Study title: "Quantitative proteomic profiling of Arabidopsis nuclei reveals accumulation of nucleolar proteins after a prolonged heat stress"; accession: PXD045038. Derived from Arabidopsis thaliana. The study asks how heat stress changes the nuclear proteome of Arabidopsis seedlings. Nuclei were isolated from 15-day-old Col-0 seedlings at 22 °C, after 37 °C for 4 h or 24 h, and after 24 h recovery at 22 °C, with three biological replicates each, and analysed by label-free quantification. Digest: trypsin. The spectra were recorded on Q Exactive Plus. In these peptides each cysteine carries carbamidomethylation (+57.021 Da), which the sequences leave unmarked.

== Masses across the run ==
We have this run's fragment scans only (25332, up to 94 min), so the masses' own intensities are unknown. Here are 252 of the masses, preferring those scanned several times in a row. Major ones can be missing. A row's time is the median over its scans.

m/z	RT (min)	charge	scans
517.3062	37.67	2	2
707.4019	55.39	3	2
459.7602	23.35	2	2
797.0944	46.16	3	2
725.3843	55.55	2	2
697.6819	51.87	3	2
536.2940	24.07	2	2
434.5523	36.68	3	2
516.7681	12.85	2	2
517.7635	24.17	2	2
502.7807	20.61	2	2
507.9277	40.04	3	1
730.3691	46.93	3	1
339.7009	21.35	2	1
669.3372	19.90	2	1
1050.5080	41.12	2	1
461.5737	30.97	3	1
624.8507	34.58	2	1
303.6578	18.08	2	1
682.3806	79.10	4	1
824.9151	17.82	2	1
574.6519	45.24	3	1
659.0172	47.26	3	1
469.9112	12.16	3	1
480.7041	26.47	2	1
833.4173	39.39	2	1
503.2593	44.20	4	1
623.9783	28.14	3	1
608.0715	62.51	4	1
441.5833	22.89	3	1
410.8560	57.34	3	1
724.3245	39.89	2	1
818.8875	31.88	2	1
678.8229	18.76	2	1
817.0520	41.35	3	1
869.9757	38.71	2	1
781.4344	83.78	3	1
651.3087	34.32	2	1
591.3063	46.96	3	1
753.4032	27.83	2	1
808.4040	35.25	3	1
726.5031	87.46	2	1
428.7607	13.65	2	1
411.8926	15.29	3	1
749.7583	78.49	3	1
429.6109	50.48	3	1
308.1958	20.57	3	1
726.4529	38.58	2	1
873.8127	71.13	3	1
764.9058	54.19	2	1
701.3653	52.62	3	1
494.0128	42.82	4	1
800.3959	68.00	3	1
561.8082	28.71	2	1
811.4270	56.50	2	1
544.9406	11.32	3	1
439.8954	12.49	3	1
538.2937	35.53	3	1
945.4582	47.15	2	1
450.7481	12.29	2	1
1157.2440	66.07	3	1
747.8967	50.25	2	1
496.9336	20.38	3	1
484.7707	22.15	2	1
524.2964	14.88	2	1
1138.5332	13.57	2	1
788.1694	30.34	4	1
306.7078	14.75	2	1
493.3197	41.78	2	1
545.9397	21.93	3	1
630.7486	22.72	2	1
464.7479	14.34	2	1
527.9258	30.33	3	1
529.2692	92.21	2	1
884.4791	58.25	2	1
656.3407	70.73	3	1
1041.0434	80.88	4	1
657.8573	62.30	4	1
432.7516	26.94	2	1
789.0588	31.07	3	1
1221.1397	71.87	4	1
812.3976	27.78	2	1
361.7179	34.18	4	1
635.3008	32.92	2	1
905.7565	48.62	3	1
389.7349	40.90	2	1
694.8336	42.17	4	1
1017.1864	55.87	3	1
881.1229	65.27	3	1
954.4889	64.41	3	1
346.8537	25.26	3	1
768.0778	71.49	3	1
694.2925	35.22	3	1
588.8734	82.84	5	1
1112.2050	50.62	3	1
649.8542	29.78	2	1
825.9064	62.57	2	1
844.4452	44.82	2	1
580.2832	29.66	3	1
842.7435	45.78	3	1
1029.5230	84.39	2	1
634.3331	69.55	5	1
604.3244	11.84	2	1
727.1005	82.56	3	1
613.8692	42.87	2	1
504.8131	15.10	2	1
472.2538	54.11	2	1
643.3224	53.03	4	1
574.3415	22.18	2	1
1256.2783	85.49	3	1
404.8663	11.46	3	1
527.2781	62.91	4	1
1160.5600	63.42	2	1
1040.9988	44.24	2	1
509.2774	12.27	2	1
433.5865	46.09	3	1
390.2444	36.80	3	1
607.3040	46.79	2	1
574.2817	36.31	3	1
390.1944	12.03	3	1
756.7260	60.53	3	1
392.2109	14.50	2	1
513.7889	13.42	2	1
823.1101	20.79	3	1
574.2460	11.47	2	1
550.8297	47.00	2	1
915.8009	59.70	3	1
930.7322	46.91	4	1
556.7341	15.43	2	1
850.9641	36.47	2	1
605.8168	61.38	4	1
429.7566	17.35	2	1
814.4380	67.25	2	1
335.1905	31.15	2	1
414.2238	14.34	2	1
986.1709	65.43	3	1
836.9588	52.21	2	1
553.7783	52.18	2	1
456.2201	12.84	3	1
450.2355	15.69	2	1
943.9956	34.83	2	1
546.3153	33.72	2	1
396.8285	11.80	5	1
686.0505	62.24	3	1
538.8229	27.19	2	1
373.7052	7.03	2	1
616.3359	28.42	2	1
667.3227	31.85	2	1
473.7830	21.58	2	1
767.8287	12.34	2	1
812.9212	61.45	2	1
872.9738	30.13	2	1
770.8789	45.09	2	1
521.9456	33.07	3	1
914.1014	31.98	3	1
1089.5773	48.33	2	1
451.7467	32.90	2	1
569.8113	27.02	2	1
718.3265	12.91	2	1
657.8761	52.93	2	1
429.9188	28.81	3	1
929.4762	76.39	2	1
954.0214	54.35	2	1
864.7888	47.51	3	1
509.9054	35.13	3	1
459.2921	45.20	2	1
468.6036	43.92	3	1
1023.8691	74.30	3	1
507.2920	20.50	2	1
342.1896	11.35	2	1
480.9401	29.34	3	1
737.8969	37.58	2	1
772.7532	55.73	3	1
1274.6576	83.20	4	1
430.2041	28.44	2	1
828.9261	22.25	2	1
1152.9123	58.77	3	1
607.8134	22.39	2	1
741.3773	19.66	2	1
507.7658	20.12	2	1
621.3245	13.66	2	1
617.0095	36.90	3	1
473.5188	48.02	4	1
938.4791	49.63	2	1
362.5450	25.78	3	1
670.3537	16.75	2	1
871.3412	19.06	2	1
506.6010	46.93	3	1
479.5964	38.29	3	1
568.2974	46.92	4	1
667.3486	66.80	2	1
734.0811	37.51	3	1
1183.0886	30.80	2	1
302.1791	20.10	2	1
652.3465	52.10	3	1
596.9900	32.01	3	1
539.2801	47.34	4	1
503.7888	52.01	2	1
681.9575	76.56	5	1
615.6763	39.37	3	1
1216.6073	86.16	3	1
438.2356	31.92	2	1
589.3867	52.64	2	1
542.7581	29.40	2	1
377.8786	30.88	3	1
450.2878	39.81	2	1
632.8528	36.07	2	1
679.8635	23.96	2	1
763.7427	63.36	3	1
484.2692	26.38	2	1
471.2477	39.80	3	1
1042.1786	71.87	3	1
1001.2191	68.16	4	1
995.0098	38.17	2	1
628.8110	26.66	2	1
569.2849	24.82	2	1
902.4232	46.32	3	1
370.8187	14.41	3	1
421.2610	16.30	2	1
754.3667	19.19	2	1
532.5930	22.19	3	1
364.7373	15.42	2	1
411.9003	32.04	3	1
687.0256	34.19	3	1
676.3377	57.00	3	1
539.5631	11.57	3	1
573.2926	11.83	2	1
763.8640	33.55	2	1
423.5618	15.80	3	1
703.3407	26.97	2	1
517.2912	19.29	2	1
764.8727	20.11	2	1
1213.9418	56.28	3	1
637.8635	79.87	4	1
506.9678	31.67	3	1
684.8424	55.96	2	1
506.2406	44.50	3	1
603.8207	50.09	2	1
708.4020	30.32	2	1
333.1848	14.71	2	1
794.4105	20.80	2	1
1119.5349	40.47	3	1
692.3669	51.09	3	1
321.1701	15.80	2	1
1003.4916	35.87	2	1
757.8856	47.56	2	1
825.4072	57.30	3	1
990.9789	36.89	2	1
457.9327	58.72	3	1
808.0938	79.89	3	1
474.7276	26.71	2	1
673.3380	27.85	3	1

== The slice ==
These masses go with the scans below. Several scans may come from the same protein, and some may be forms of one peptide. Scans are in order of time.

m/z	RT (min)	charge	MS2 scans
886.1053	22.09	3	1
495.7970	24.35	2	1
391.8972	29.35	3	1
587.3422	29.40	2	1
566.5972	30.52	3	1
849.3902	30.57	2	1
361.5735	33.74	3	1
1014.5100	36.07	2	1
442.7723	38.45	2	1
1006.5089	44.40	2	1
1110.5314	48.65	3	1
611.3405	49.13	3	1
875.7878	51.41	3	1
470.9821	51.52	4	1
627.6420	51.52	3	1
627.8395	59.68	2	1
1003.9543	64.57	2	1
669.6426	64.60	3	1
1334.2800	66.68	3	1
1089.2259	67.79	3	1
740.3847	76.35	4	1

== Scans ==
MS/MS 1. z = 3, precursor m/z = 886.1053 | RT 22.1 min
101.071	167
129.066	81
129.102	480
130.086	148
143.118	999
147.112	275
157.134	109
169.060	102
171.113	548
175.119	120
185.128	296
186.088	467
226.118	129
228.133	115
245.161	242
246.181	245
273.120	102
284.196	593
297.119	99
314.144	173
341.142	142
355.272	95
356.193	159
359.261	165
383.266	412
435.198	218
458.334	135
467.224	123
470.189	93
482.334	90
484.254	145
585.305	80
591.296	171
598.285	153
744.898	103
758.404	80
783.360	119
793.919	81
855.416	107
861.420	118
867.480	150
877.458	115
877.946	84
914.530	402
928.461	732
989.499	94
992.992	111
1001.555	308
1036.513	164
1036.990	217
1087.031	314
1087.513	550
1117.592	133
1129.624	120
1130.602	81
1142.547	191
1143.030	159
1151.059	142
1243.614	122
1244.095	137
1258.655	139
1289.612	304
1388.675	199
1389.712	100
Peaks accounted for:
mz,ion
101.07,Q immonium
129.10,y1-H2O
130.09,y1-NH3
143.12,a2
147.11,y1
171.11,b2
186.09,GQ internal
226.12,PQ internal
228.13,b3
246.18,y2
314.14,GQQ internal
356.19,b4
359.26,y3
458.33,y4
467.22,b5-NH3
470.19,EPQD internal
484.25,b5
585.31,b6
598.29,PQDEK internal
758.40,y13(2+)
783.36,b8-H2O
914.53,y8
928.46,y16(2+)
992.99,y17(2+)
1001.56,y9
1036.51,y18(2+)
1087.03,y19(2+)
1129.62,y10
1142.55,y20-NH3(2+)
1151.06,y20(2+)
1243.61,y22(2+)
1258.66,y11
Peptide matches:
#1 GIGQQTSEPQDEKEQSPETEVIVK - very high

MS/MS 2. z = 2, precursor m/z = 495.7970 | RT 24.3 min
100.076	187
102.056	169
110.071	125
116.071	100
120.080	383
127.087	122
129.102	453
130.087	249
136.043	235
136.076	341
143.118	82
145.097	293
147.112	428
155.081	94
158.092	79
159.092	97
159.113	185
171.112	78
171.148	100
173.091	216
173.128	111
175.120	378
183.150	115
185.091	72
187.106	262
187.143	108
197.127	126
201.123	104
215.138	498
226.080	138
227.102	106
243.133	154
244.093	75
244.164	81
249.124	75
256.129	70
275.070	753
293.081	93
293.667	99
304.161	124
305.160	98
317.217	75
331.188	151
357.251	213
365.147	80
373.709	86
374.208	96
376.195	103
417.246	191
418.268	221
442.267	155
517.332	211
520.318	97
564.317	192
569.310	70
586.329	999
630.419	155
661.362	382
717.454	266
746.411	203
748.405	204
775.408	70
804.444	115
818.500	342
Peaks accounted for:
mz,ion
129.10,y1-H2O
130.09,y1-NH3
145.10,a2
147.11,y1
155.08,b2-H2O
173.09,b2
256.13,b3-H2O
317.22,y3
418.27,y4
517.33,y5
630.42,y6
717.45,y7
818.50,y8
Peptide matches:
#1 ATTSLVTGLK - very high

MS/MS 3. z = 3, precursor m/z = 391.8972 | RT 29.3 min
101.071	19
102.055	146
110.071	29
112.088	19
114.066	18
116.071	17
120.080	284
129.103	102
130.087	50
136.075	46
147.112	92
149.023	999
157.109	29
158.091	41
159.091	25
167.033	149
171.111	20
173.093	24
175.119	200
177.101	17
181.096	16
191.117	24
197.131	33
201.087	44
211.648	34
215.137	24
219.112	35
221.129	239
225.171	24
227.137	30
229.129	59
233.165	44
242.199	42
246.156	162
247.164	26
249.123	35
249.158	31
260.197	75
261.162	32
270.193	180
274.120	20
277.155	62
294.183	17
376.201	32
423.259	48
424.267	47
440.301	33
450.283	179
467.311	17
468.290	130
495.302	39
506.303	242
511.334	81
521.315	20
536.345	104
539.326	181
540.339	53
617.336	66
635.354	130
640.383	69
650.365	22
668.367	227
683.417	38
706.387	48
Peaks accounted for:
mz,ion
102.06,E immonium
112.09,R-NH3 immonium
120.08,F immonium
157.11,y1-H2O
158.09,y1-NH3
173.09,TA internal
175.12,y1
191.12,FA-CO internal
201.09,AE internal
219.11,FA internal
229.13,y2-NH3
242.20,a2
246.16,y2
261.16,b5-H2O(2+)
270.19,b2
376.20,y3-NH3
450.28,b4-H2O
468.29,b4
506.30,y4
511.33,a5
521.32,b5-H2O
539.33,b5
617.34,y5-H2O
635.35,y5
650.37,b6-H2O
668.37,b6
706.39,y6
Peptide matches:
#1 RIPTAELFAR - very high

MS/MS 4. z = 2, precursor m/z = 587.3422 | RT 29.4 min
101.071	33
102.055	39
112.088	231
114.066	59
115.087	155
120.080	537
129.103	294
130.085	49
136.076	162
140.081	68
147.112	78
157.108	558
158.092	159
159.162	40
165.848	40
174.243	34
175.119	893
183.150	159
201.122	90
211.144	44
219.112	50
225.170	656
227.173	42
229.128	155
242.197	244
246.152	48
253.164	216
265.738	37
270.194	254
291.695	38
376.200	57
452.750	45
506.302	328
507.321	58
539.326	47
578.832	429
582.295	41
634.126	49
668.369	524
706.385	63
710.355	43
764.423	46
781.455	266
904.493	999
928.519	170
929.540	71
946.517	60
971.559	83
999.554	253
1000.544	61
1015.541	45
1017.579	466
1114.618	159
The same neutral mass as scan 3, at another charge and at about the same time. Shared peaks include that scan's b2, b5, b6, y1, y2, y4 and y6.
Peaks accounted for:
mz,ion
102.06,E immonium
112.09,R-NH3 immonium
120.08,F immonium
157.11,y1-H2O
158.09,y1-NH3
175.12,y1
183.15,IP-CO internal
211.14,IP internal
219.11,FA internal
229.13,y2-NH3
242.20,a2
246.15,y2
253.16,b2-NH3
270.19,b2
376.20,y3-NH3
452.75,y8(2+)
506.30,y4
539.33,b5
578.83,p-NH3(2+)
668.37,b6
706.39,y6
764.42,b7-NH3
781.46,b7
904.49,y8
928.52,b8
971.56,a9
999.55,b9
1000.54,y9-NH3
1017.58,y9
Peptide matches:
#1 RIPTAELFAR - very high

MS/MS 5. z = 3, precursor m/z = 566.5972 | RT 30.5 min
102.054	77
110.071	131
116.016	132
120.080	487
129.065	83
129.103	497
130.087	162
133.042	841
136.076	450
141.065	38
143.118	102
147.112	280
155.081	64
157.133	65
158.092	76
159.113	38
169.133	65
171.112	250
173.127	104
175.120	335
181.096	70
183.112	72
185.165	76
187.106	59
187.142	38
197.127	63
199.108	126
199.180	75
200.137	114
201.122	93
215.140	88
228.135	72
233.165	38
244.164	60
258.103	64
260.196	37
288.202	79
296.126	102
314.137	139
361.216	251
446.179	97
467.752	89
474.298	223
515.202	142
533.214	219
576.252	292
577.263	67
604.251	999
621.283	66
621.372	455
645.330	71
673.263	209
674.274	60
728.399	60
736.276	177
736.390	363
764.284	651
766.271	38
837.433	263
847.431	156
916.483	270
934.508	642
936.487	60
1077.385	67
Peaks accounted for:
mz,ion
102.05,E immonium
120.08,F immonium
133.04,C(cam) immonium
158.09,y1-NH3
159.11,SV-CO internal
171.11,PT-CO internal
173.13,LS-CO internal
175.12,y1
181.10,PT-H2O internal
183.11,LS-H2O internal
187.11,SV internal
199.11,PT internal
201.12,LS internal
258.10,b4-H2O(2+)
361.22,y3
446.18,b3
467.75,y8(2+)
474.30,y4
515.20,b4-H2O
533.21,b4
576.25,a5
604.25,b5
621.37,y5
736.39,y6
764.28,b6
837.43,y7
916.48,y8-H2O
934.51,y8
Peptide matches:
#1 RCESACPTDFLSVR - very high

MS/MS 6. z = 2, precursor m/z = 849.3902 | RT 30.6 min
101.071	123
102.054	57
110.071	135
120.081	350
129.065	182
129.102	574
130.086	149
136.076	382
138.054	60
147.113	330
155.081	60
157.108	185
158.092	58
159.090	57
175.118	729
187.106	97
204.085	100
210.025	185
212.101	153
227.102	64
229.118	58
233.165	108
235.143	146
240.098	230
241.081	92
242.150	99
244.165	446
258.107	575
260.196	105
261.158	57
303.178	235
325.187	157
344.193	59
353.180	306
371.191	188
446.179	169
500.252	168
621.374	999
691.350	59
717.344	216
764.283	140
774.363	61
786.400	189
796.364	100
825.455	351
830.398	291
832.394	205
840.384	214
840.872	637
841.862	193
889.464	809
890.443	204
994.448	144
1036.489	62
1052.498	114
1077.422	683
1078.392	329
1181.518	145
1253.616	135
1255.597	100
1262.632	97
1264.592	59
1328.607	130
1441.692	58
The same neutral mass as scan 5, in a different charge state and at about the same time. The peaks in common include that scan's b3, b6, y1 and y5.
Peaks accounted for:
mz,ion
102.05,E immonium
120.08,F immonium
157.11,y1-H2O
158.09,y1-NH3
175.12,y1
344.19,y3-NH3
446.18,b3
621.37,y5
764.28,b6
840.38,p-H2O(2+)
840.87,p-NH3(2+)
1077.42,b9
Peptide matches:
#1 RCESACPTDFLSVR - high

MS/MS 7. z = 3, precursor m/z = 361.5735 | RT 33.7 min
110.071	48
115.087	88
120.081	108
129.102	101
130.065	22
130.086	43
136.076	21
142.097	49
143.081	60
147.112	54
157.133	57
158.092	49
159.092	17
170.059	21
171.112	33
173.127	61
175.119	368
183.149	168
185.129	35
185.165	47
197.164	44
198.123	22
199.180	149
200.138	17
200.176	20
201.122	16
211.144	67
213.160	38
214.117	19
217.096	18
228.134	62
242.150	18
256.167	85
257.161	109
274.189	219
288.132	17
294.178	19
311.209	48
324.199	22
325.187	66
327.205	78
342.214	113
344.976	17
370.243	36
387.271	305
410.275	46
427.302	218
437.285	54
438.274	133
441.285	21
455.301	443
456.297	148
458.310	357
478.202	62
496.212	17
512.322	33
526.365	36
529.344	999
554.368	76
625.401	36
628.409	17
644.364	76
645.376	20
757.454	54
Peaks accounted for:
mz,ion
115.09,AA-CO internal
143.08,AA internal
157.13,AL-CO internal
158.09,y1-NH3
171.11,VA internal
175.12,y1
185.13,AL internal
185.17,LV-CO internal
200.14,NL-CO internal
200.18,a2
211.14,b2-NH3
213.16,LV internal
214.12,VN internal
228.13,NL internal
242.15,VAA internal
256.17,AAL internal
257.16,y2-NH3
274.19,y2
324.20,b3-H2O
325.19,b3-NH3
327.21,VNL internal
342.21,b3
370.24,y3-NH3
387.27,y3
427.30,a4
437.29,b4-H2O
438.27,b4-NH3
441.29,y4-NH3
455.30,b4
458.31,y4
512.32,y5-NH3
529.34,y5
554.37,b5
625.40,b6
628.41,y6
Peptide matches:
#1 KVNLVAALVR - very high

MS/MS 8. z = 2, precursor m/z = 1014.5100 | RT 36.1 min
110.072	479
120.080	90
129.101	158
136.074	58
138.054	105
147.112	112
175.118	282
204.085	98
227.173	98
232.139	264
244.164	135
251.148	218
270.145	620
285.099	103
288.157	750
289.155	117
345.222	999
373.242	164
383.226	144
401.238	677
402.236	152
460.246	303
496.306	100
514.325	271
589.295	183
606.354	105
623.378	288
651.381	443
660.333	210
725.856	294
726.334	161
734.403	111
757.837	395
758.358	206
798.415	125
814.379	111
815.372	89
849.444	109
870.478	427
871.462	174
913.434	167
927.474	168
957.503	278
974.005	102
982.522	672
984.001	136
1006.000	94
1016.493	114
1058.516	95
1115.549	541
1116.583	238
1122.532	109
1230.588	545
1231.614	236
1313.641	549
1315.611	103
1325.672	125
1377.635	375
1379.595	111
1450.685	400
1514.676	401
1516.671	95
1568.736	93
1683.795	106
Peaks accounted for:
mz,ion
110.07,H immonium
175.12,y1
227.17,LL internal
232.14,y2
251.15,LH internal
270.15,b3-H2O
285.10,HM[+15.9949] internal
288.16,b3
345.22,y3
373.24,a4
383.23,b4-H2O
401.24,b4
460.25,y4
496.31,b5-H2O
514.33,b5
589.30,y5
651.38,b6
660.33,y6
757.84,y14(2+)
798.42,b7
814.38,y15(2+)
849.44,b8-CH4SO
870.48,y8
913.43,b8
927.47,y17(2+)
957.50,y9
1006.00,p-NH3(2+)
1115.55,y11
1230.59,y12
1377.64,y13
1450.69,y14-CH4SO
1514.68,y14
1568.74,b15
1683.80,b16
Peptide matches:
#1 SSLLLHM[+15.9949]DGTSPIAEDIGR - very high

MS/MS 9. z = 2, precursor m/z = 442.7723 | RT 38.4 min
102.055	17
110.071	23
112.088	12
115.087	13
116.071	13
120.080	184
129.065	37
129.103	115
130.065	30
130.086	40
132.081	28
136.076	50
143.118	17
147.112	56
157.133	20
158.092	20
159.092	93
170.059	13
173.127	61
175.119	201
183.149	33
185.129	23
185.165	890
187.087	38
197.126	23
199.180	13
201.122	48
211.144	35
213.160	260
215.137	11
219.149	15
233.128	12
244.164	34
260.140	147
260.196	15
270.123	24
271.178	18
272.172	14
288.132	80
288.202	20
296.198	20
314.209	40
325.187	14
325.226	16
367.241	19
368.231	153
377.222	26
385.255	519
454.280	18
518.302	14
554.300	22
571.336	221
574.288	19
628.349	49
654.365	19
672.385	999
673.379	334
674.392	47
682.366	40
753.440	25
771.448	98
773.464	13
Peaks accounted for:
mz,ion
112.09,R-NH3 immonium
158.09,y1-NH3
159.09,W immonium
173.13,VT-CO internal
175.12,y1
183.15,PL-CO internal
185.17,a2
201.12,VT internal
211.14,PL internal
213.16,b2
271.18,y2-NH3
288.20,y2
296.20,b3-H2O
314.21,b3
368.23,y3-NH3
377.22,y6-H2O(2+)
385.26,y3
554.30,y4-NH3
571.34,y4
654.37,y5-H2O
672.39,y5
753.44,y6-H2O
771.45,y6
Peptide matches:
#1 LVTWPLR - very high

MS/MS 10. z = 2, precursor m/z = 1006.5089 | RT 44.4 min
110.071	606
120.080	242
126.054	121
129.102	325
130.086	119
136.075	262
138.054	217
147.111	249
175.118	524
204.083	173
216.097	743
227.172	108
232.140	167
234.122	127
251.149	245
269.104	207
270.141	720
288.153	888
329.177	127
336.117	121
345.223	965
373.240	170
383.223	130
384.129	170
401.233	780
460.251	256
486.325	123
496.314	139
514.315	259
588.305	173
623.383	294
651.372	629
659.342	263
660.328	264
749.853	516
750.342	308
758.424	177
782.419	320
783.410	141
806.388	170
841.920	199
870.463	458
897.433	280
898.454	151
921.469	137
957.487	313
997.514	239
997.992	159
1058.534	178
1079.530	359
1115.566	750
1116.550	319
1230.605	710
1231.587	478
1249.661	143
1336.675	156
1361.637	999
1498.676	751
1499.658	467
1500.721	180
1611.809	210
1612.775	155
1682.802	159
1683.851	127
Compared with scan 8, this peptide measures about 16.00 Da lighter. Shared peaks include scan 8's y2, y3, y4, y6, y8, y9, y11 and y12. Moved by the same mass, divided by the ion's charge: that scan's b7 to 782.42, b8 to 897.43, y13 to 1361.64, y14 to 1498.68, y14(2+) to 749.85.
Peaks accounted for:
mz,ion
110.07,H immonium
175.12,y1
227.17,LL internal
232.14,y2
251.15,LH internal
269.10,HM internal
270.14,b3-H2O
288.15,b3
345.22,y3
373.24,a4
383.22,b4-H2O
384.13,HMD internal
401.23,b4
460.25,y4
486.33,a5
496.31,b5-H2O
514.32,b5
623.38,a6
651.37,b6
660.33,y6
749.85,y14(2+)
782.42,b7
806.39,y15(2+)
870.46,y8
897.43,b8
957.49,y9
997.51,p-H2O(2+)
997.99,p-NH3(2+)
1058.53,y10
1115.57,y11
1230.61,y12
1361.64,y13
1498.68,y14
1611.81,y15
Peptide matches:
#1 SSLLLHMDGTSPIAEDIGR - very high

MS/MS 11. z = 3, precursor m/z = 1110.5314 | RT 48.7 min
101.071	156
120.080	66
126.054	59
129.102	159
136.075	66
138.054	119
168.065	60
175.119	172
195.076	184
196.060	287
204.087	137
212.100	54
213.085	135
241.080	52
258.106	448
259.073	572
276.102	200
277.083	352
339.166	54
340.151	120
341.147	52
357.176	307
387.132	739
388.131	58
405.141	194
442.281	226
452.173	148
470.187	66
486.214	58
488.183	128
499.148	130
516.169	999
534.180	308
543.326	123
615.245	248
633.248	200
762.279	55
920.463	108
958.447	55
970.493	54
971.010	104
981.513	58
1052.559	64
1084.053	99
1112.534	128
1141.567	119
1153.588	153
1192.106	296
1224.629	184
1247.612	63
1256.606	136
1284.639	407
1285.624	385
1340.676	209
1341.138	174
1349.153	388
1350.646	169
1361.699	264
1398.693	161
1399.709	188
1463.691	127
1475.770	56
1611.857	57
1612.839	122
Peaks accounted for:
mz,ion
101.07,Q immonium
120.08,F immonium
136.08,Y immonium
175.12,y1
213.09,b2-CH4SO
258.11,QE internal
259.07,b2-H2O
277.08,b2
339.17,QEV-H2O internal
357.18,QEV internal
387.13,b3-H2O
405.14,b3
442.28,y4
470.19,b4-CH4SO
486.21,QEVE internal
516.17,b4-H2O
534.18,b4
543.33,y5
615.25,b5-H2O
633.25,b5
762.28,b6
920.46,y16(2+)
981.51,y8
1052.56,y9
1084.05,y19(2+)
1141.57,y20(2+)
1153.59,y10
1192.11,y21(2+)
1224.63,y11
1247.61,y22-NH3(2+)
1284.64,y23(2+)
1340.68,y24-NH3(2+)
1349.15,y24(2+)
1361.70,y12
1398.69,y25(2+)
1611.86,y14
Peptide matches:
#1 EM[+15.9949]QEVEGQTDEVVLDHLHATAFQYTPLGR - very high

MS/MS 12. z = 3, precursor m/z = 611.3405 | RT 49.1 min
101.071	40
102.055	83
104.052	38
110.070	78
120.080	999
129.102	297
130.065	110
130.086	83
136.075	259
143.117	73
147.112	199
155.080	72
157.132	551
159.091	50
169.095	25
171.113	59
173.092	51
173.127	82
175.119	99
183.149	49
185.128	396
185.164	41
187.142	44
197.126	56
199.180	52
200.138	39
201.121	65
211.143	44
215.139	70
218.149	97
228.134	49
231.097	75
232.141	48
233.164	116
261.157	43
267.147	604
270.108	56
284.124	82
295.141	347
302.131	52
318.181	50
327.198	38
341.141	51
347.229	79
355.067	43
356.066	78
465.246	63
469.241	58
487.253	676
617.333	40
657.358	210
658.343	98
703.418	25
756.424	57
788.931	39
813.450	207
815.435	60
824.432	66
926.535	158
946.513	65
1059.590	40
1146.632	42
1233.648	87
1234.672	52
Peaks accounted for:
mz,ion
101.07,Q immonium
102.06,E immonium
129.10,y1-H2O
130.09,y1-NH3
147.11,y1
157.13,a2
185.13,b2
284.12,ATE-H2O internal
302.13,ATE internal
347.23,y3
465.25,y8-NH3(2+)
617.33,y11(2+)
703.42,y6
788.93,y14(2+)
815.44,y15-H2O(2+)
824.43,y15(2+)
946.51,y8
1059.59,y9
1146.63,y10
1233.65,y11
Peptide matches:
#1 ALATELSSIQDKLDSLK - very high

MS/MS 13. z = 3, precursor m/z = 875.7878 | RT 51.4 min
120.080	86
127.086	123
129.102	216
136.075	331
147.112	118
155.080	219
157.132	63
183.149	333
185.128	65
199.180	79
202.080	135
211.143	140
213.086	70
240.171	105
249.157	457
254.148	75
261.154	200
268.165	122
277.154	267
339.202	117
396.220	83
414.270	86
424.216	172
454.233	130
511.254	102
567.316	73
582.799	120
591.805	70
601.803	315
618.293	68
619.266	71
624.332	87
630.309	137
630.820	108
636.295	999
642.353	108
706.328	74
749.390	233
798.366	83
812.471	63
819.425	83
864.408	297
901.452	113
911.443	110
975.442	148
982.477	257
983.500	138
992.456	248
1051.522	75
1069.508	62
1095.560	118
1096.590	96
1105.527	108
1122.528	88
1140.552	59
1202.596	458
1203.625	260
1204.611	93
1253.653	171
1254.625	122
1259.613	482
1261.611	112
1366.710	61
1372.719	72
Peaks accounted for:
mz,ion
127.09,GP-CO internal
129.10,y1-H2O
136.08,Y immonium
147.11,y1
155.08,GP internal
157.13,IA-CO internal
183.15,PI-CO internal
185.13,IA internal
211.14,PI internal
213.09,PD internal
249.16,a2
261.15,y2
268.17,IGP internal
277.15,b2
339.20,PIQ internal
396.22,GPIQ internal
424.22,y3
582.80,b10-H2O(2+)
591.81,b10(2+)
601.80,y10(2+)
618.29,y5-H2O
619.27,y5-NH3
630.31,y11(2+)
636.30,y5
749.39,y6
798.37,b6
864.41,y7
911.44,b7
975.44,y8-NH3
982.48,b8
992.46,y8
1095.56,b9
1105.53,y9
1202.60,y10
1253.65,b11
1259.61,y11
1366.71,b12
1372.72,y12
Peptide matches:
#1 YIYDKDIAISAIGPIQDLPDYNK - very high

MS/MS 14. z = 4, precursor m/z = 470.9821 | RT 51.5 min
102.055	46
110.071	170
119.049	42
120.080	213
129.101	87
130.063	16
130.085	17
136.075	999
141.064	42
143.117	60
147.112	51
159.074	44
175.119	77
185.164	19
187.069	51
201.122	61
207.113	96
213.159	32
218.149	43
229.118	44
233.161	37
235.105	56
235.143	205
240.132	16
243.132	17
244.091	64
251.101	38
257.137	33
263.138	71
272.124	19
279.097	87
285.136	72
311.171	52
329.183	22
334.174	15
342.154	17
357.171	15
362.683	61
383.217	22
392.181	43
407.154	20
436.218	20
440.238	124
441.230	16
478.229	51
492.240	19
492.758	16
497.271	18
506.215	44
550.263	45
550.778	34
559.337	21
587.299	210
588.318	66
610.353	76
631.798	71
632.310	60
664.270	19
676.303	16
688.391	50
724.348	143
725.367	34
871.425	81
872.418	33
Peaks accounted for:
mz,ion
110.07,H immonium
120.08,F immonium
136.08,Y immonium
159.07,AD-CO internal
175.12,y1
187.07,AD internal
201.12,DL-CO internal
207.11,YA-CO internal
229.12,DL internal
235.11,YA internal
235.14,a2
244.09,ADG internal
251.10,YD-CO internal
263.14,b2
279.10,YD internal
334.17,b3
342.15,HFG internal
357.17,ADGI internal
362.68,y6(2+)
383.22,y3
392.18,IYD internal
407.15,YADG internal
436.22,y7(2+)
440.24,y4
478.23,y12(3+)
492.76,y8(2+)
506.22,b5
550.26,y9(2+)
587.30,y5
631.80,y10(2+)
724.35,y6
871.43,y7
Peptide matches:
#1 VYADGIYDLFHFGHAR - very high

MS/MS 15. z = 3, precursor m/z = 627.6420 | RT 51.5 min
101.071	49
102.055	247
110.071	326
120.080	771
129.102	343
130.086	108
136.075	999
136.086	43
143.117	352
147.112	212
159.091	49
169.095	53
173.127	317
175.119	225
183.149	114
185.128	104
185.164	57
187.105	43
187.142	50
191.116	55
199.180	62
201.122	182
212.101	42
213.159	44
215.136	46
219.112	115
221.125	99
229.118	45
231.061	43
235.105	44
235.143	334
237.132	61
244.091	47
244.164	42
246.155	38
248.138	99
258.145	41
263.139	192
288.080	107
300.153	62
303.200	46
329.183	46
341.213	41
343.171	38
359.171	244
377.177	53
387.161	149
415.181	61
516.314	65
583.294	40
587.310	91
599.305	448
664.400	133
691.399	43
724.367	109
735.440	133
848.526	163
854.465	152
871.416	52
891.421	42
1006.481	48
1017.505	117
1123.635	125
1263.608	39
Same neutral mass as scan 14, in a different charge state and at about the same time. The peaks in common include scan 14's b2, y1 and y5.
Peaks accounted for:
mz,ion
110.07,H immonium
120.08,F immonium
136.08,Y immonium
175.12,y1
235.14,a2
244.09,ADG internal
246.16,y2
263.14,b2
587.31,y5
724.37,y6
891.42,y15(2+)
Peptide matches:
#1 VYADGIYDLFHFGHAR - high

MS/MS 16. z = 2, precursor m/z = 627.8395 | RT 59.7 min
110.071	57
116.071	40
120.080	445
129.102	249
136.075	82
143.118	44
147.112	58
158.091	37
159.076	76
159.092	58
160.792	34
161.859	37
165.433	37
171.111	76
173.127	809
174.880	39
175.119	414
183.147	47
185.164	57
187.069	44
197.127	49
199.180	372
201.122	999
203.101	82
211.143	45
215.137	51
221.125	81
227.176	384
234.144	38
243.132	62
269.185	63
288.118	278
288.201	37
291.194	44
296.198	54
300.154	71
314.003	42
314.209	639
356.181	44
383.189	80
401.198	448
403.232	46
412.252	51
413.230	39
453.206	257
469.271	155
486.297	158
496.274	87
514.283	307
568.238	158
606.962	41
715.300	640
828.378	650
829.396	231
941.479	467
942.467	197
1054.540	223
Peaks accounted for:
mz,ion
120.08,F immonium
136.08,Y immonium
158.09,y1-NH3
173.13,a2
175.12,y1
199.18,LL-CO internal
201.12,b2
227.18,LL internal
296.20,b3-H2O
314.21,b3
453.21,y3
568.24,y4
715.30,y5
828.38,y6
941.48,y7
1054.54,y8
Peptide matches:
#1 SLLLLFDYDR - very high

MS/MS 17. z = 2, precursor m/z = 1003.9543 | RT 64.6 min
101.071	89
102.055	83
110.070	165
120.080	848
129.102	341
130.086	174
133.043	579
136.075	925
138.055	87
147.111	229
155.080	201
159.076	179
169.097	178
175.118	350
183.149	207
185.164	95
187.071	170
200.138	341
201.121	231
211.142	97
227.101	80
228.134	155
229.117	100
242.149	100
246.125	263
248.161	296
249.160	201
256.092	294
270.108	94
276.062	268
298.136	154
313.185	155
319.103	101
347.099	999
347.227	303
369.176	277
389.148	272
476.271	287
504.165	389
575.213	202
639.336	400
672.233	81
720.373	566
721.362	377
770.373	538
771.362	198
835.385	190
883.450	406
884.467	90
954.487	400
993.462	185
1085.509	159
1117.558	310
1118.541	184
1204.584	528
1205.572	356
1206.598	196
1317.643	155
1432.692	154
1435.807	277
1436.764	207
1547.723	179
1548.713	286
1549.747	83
Peaks accounted for:
mz,ion
102.06,E immonium
129.10,y1-H2O
130.09,y1-NH3
133.04,C(cam) immonium
136.08,Y immonium
147.11,y1
159.08,a2
187.07,b2
201.12,LS internal
229.12,LD internal
248.16,y2
276.06,DC internal
319.10,a3
347.10,b3
347.23,y3
389.15,DCL internal
476.27,y4
575.21,b5
639.34,y5
672.23,b6-H2O
770.37,y6
883.45,y7
954.49,y8
1117.56,y9
1204.58,y10
1432.69,y12
1547.72,y13
Peptide matches:
#1 ADCLDDLSYAIMYEVTK - very high

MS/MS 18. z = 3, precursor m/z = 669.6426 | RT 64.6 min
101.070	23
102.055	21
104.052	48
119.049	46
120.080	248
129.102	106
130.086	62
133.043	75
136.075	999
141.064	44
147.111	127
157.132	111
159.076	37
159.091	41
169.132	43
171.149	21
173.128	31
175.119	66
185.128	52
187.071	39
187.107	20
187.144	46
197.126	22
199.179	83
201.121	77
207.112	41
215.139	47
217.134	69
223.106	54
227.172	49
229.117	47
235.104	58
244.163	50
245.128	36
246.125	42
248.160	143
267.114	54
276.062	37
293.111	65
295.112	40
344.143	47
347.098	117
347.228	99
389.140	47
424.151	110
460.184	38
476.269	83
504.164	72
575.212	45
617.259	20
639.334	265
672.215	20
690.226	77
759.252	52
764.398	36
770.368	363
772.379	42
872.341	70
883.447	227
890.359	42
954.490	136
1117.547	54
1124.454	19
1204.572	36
Same neutral mass as scan 17, at another charge and at about the same time. Recurring here: scan 17's y3, y4, y5, y6, y7, y8, y9 and y10.
Peaks accounted for:
mz,ion
102.06,E immonium
104.05,M immonium
129.10,y1-H2O
130.09,y1-NH3
133.04,C(cam) immonium
136.08,Y immonium
147.11,y1
157.13,AI-CO internal
159.08,a2
173.13,LS-CO internal
185.13,AI internal
187.07,b2
201.12,LS internal
217.13,IM-CO internal
229.12,LD internal
245.13,IM internal
248.16,y2
267.11,MY-CO internal
276.06,DC internal
293.11,YE internal
295.11,MY internal
344.14,LDD internal
347.10,b3
347.23,y3
424.15,MYE internal
460.18,b4
476.27,y4
575.21,b5
639.33,y5
770.37,y6
872.34,b8-H2O
883.45,y7
890.36,b8
954.49,y8
1117.55,y9
1124.45,b10
1204.57,y10
Peptide matches:
#1 ADCLDDLSYAIMYEVTK - very high

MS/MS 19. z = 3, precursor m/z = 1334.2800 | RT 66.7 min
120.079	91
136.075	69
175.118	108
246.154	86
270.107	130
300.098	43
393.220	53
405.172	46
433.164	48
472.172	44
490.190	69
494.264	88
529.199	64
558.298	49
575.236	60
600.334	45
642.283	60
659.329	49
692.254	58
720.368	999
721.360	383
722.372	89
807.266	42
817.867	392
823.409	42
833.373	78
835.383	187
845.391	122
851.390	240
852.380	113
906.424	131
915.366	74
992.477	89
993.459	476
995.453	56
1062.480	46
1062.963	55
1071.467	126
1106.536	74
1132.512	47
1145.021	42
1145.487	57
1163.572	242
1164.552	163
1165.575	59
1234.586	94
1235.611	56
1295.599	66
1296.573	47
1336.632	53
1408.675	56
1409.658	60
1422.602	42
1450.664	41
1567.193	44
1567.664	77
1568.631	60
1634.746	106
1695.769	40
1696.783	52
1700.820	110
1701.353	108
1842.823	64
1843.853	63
Peaks accounted for: no assignments
Peptide matches: no reliable match

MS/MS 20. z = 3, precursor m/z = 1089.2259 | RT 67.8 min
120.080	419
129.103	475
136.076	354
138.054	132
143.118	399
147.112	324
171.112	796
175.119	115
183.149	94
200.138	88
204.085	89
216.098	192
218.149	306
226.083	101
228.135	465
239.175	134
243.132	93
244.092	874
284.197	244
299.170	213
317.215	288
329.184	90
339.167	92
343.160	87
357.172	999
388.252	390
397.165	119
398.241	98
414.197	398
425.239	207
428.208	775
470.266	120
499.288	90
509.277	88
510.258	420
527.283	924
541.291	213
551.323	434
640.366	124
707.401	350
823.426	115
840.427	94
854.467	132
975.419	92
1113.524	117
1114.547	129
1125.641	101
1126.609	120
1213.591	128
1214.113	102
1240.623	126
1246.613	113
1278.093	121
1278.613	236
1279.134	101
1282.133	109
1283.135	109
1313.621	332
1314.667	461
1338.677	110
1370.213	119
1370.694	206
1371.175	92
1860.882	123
Peaks accounted for:
mz,ion
120.08,F immonium
129.10,y1-H2O
136.08,Y immonium
143.12,a2
147.11,y1
171.11,b2
200.14,y2-H2O
216.10,NT internal
218.15,y2
226.08,NE-H2O internal
228.14,IN internal
243.13,EI internal
244.09,NE internal
284.20,b3
299.17,AIN internal
317.22,y3
339.17,INE-H2O internal
357.17,INE internal
388.25,y4
398.24,b4
428.21,AINE internal
499.29,a5
509.28,b5-H2O
510.26,b5-NH3
527.28,b5
551.32,y5
640.37,b6
707.40,y7
823.43,y15(2+)
840.43,b8
854.47,y8
1113.52,y20(2+)
1125.64,y11
1213.59,y22(2+)
1240.62,b12-H2O
1313.62,y24(2+)
1370.21,y25(2+)
Peptide matches:
#1 VAINEIAESIM[+15.9949]AFNTNYKDTGLFGVYAVAK - very high

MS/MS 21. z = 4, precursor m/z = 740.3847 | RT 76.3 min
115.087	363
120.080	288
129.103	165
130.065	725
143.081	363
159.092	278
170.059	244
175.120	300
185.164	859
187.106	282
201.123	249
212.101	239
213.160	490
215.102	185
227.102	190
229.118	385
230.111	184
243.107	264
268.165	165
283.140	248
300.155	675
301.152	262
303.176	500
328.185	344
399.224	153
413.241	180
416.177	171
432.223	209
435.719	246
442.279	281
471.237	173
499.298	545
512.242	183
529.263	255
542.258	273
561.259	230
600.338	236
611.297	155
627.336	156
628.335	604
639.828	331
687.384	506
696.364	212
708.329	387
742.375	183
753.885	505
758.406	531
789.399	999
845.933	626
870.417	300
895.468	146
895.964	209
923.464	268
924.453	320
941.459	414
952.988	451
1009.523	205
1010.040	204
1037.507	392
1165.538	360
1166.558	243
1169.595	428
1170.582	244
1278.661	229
Peaks accounted for:
mz,ion
120.08,F immonium
175.12,y1
185.16,a2
187.11,DV-CO internal
201.12,LD-CO internal
213.16,b2
215.10,DV internal
229.12,LD internal
243.11,NQ internal
283.14,SNV-H2O internal
300.16,ALD internal
301.15,SNV internal
303.18,y2
328.19,b3
399.22,ALDV internal
413.24,LADI internal
416.18,DSNV internal
432.22,y3
512.24,b5-NH3
529.26,b5
561.26,y4
600.34,a6
611.30,b6-NH3
628.34,b6
639.83,y10(2+)
696.36,y11(2+)
708.33,y5
742.38,b7
753.89,y12(2+)
789.40,y13(2+)
845.93,y14(2+)
870.42,b8
895.47,y15(2+)
895.96,y15(2+) isotope
923.46,y7
924.45,b9-NH3
941.46,b9
952.99,y16(2+)
1009.52,y17(2+)
1037.51,y8
1165.54,y9
1169.60,b11
1278.66,y10
Peptide matches:
#1 VLDSNVNQALDVLADILQNSKFEEQR - very high

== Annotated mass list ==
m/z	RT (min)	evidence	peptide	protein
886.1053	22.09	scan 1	GIGQQTSEPQDEKEQSPETEVIVK	BAG6
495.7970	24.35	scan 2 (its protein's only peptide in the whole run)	ATTSLVTGLK	T22J18.8 (rests on one peptide)
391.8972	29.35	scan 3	RIPTAELFAR	MPPbeta
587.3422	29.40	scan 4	RIPTAELFAR	MPPbeta
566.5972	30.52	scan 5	RCESACPTDFLSVR	psaC
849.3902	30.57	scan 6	RCESACPTDFLSVR	psaC
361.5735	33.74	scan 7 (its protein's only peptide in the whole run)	KVNLVAALVR	Large ribosomal subunit protein uL22c (Q8LDU0) (rests on one peptide)
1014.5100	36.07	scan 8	SSLLLHM[+15.9949]DGTSPIAEDIGR	MPPbeta
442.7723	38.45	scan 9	LVTWPLR	RBL14
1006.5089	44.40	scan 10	SSLLLHMDGTSPIAEDIGR	MPPbeta
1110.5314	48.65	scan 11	EM[+15.9949]QEVEGQTDEVVLDHLHATAFQYTPLGR	MPPbeta
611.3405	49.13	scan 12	ALATELSSIQDKLDSLK	BAG6
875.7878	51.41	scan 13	YIYDKDIAISAIGPIQDLPDYNK	MPPbeta
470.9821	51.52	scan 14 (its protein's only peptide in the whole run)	VYADGIYDLFHFGHAR	CCT1 (rests on one peptide)
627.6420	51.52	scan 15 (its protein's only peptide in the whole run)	VYADGIYDLFHFGHAR	CCT1 (rests on one peptide)
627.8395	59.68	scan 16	SLLLLFDYDR	RBL14
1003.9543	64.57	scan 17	ADCLDDLSYAIMYEVTK	MPPbeta
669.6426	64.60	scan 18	ADCLDDLSYAIMYEVTK	MPPbeta
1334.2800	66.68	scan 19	unlabelled	-
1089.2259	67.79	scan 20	VAINEIAESIM[+15.9949]AFNTNYKDTGLFGVYAVAK	MPPbeta
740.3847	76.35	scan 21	VLDSNVNQALDVLADILQNSKFEEQR	MPPbeta

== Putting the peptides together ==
- Scans 1 and 12: 2 peptides of BAG family molecular chaperone regulator 6 (BAG6, O82345). These scans cover residues 656-672 and 925-948 of its 1043 residues.
- Scans 3, 4, 8, 10, 11, 13, 17, 18, 20 and 21: 7 peptides of Probable mitochondrial-processing peptidase subunit beta, mitochondrial (MPPbeta, Q42290). These scans cover residues 185-210, 221-249, 383-429, 448-466, 474-483 and 499-521 of its 531 residues.
- Scans 9 and 16: 2 peptides of Rhomboid-like protein 14, mitochondrial (RBL14, Q8RXW0). These scans cover residues 136-145 and 239-245 of its 334 residues.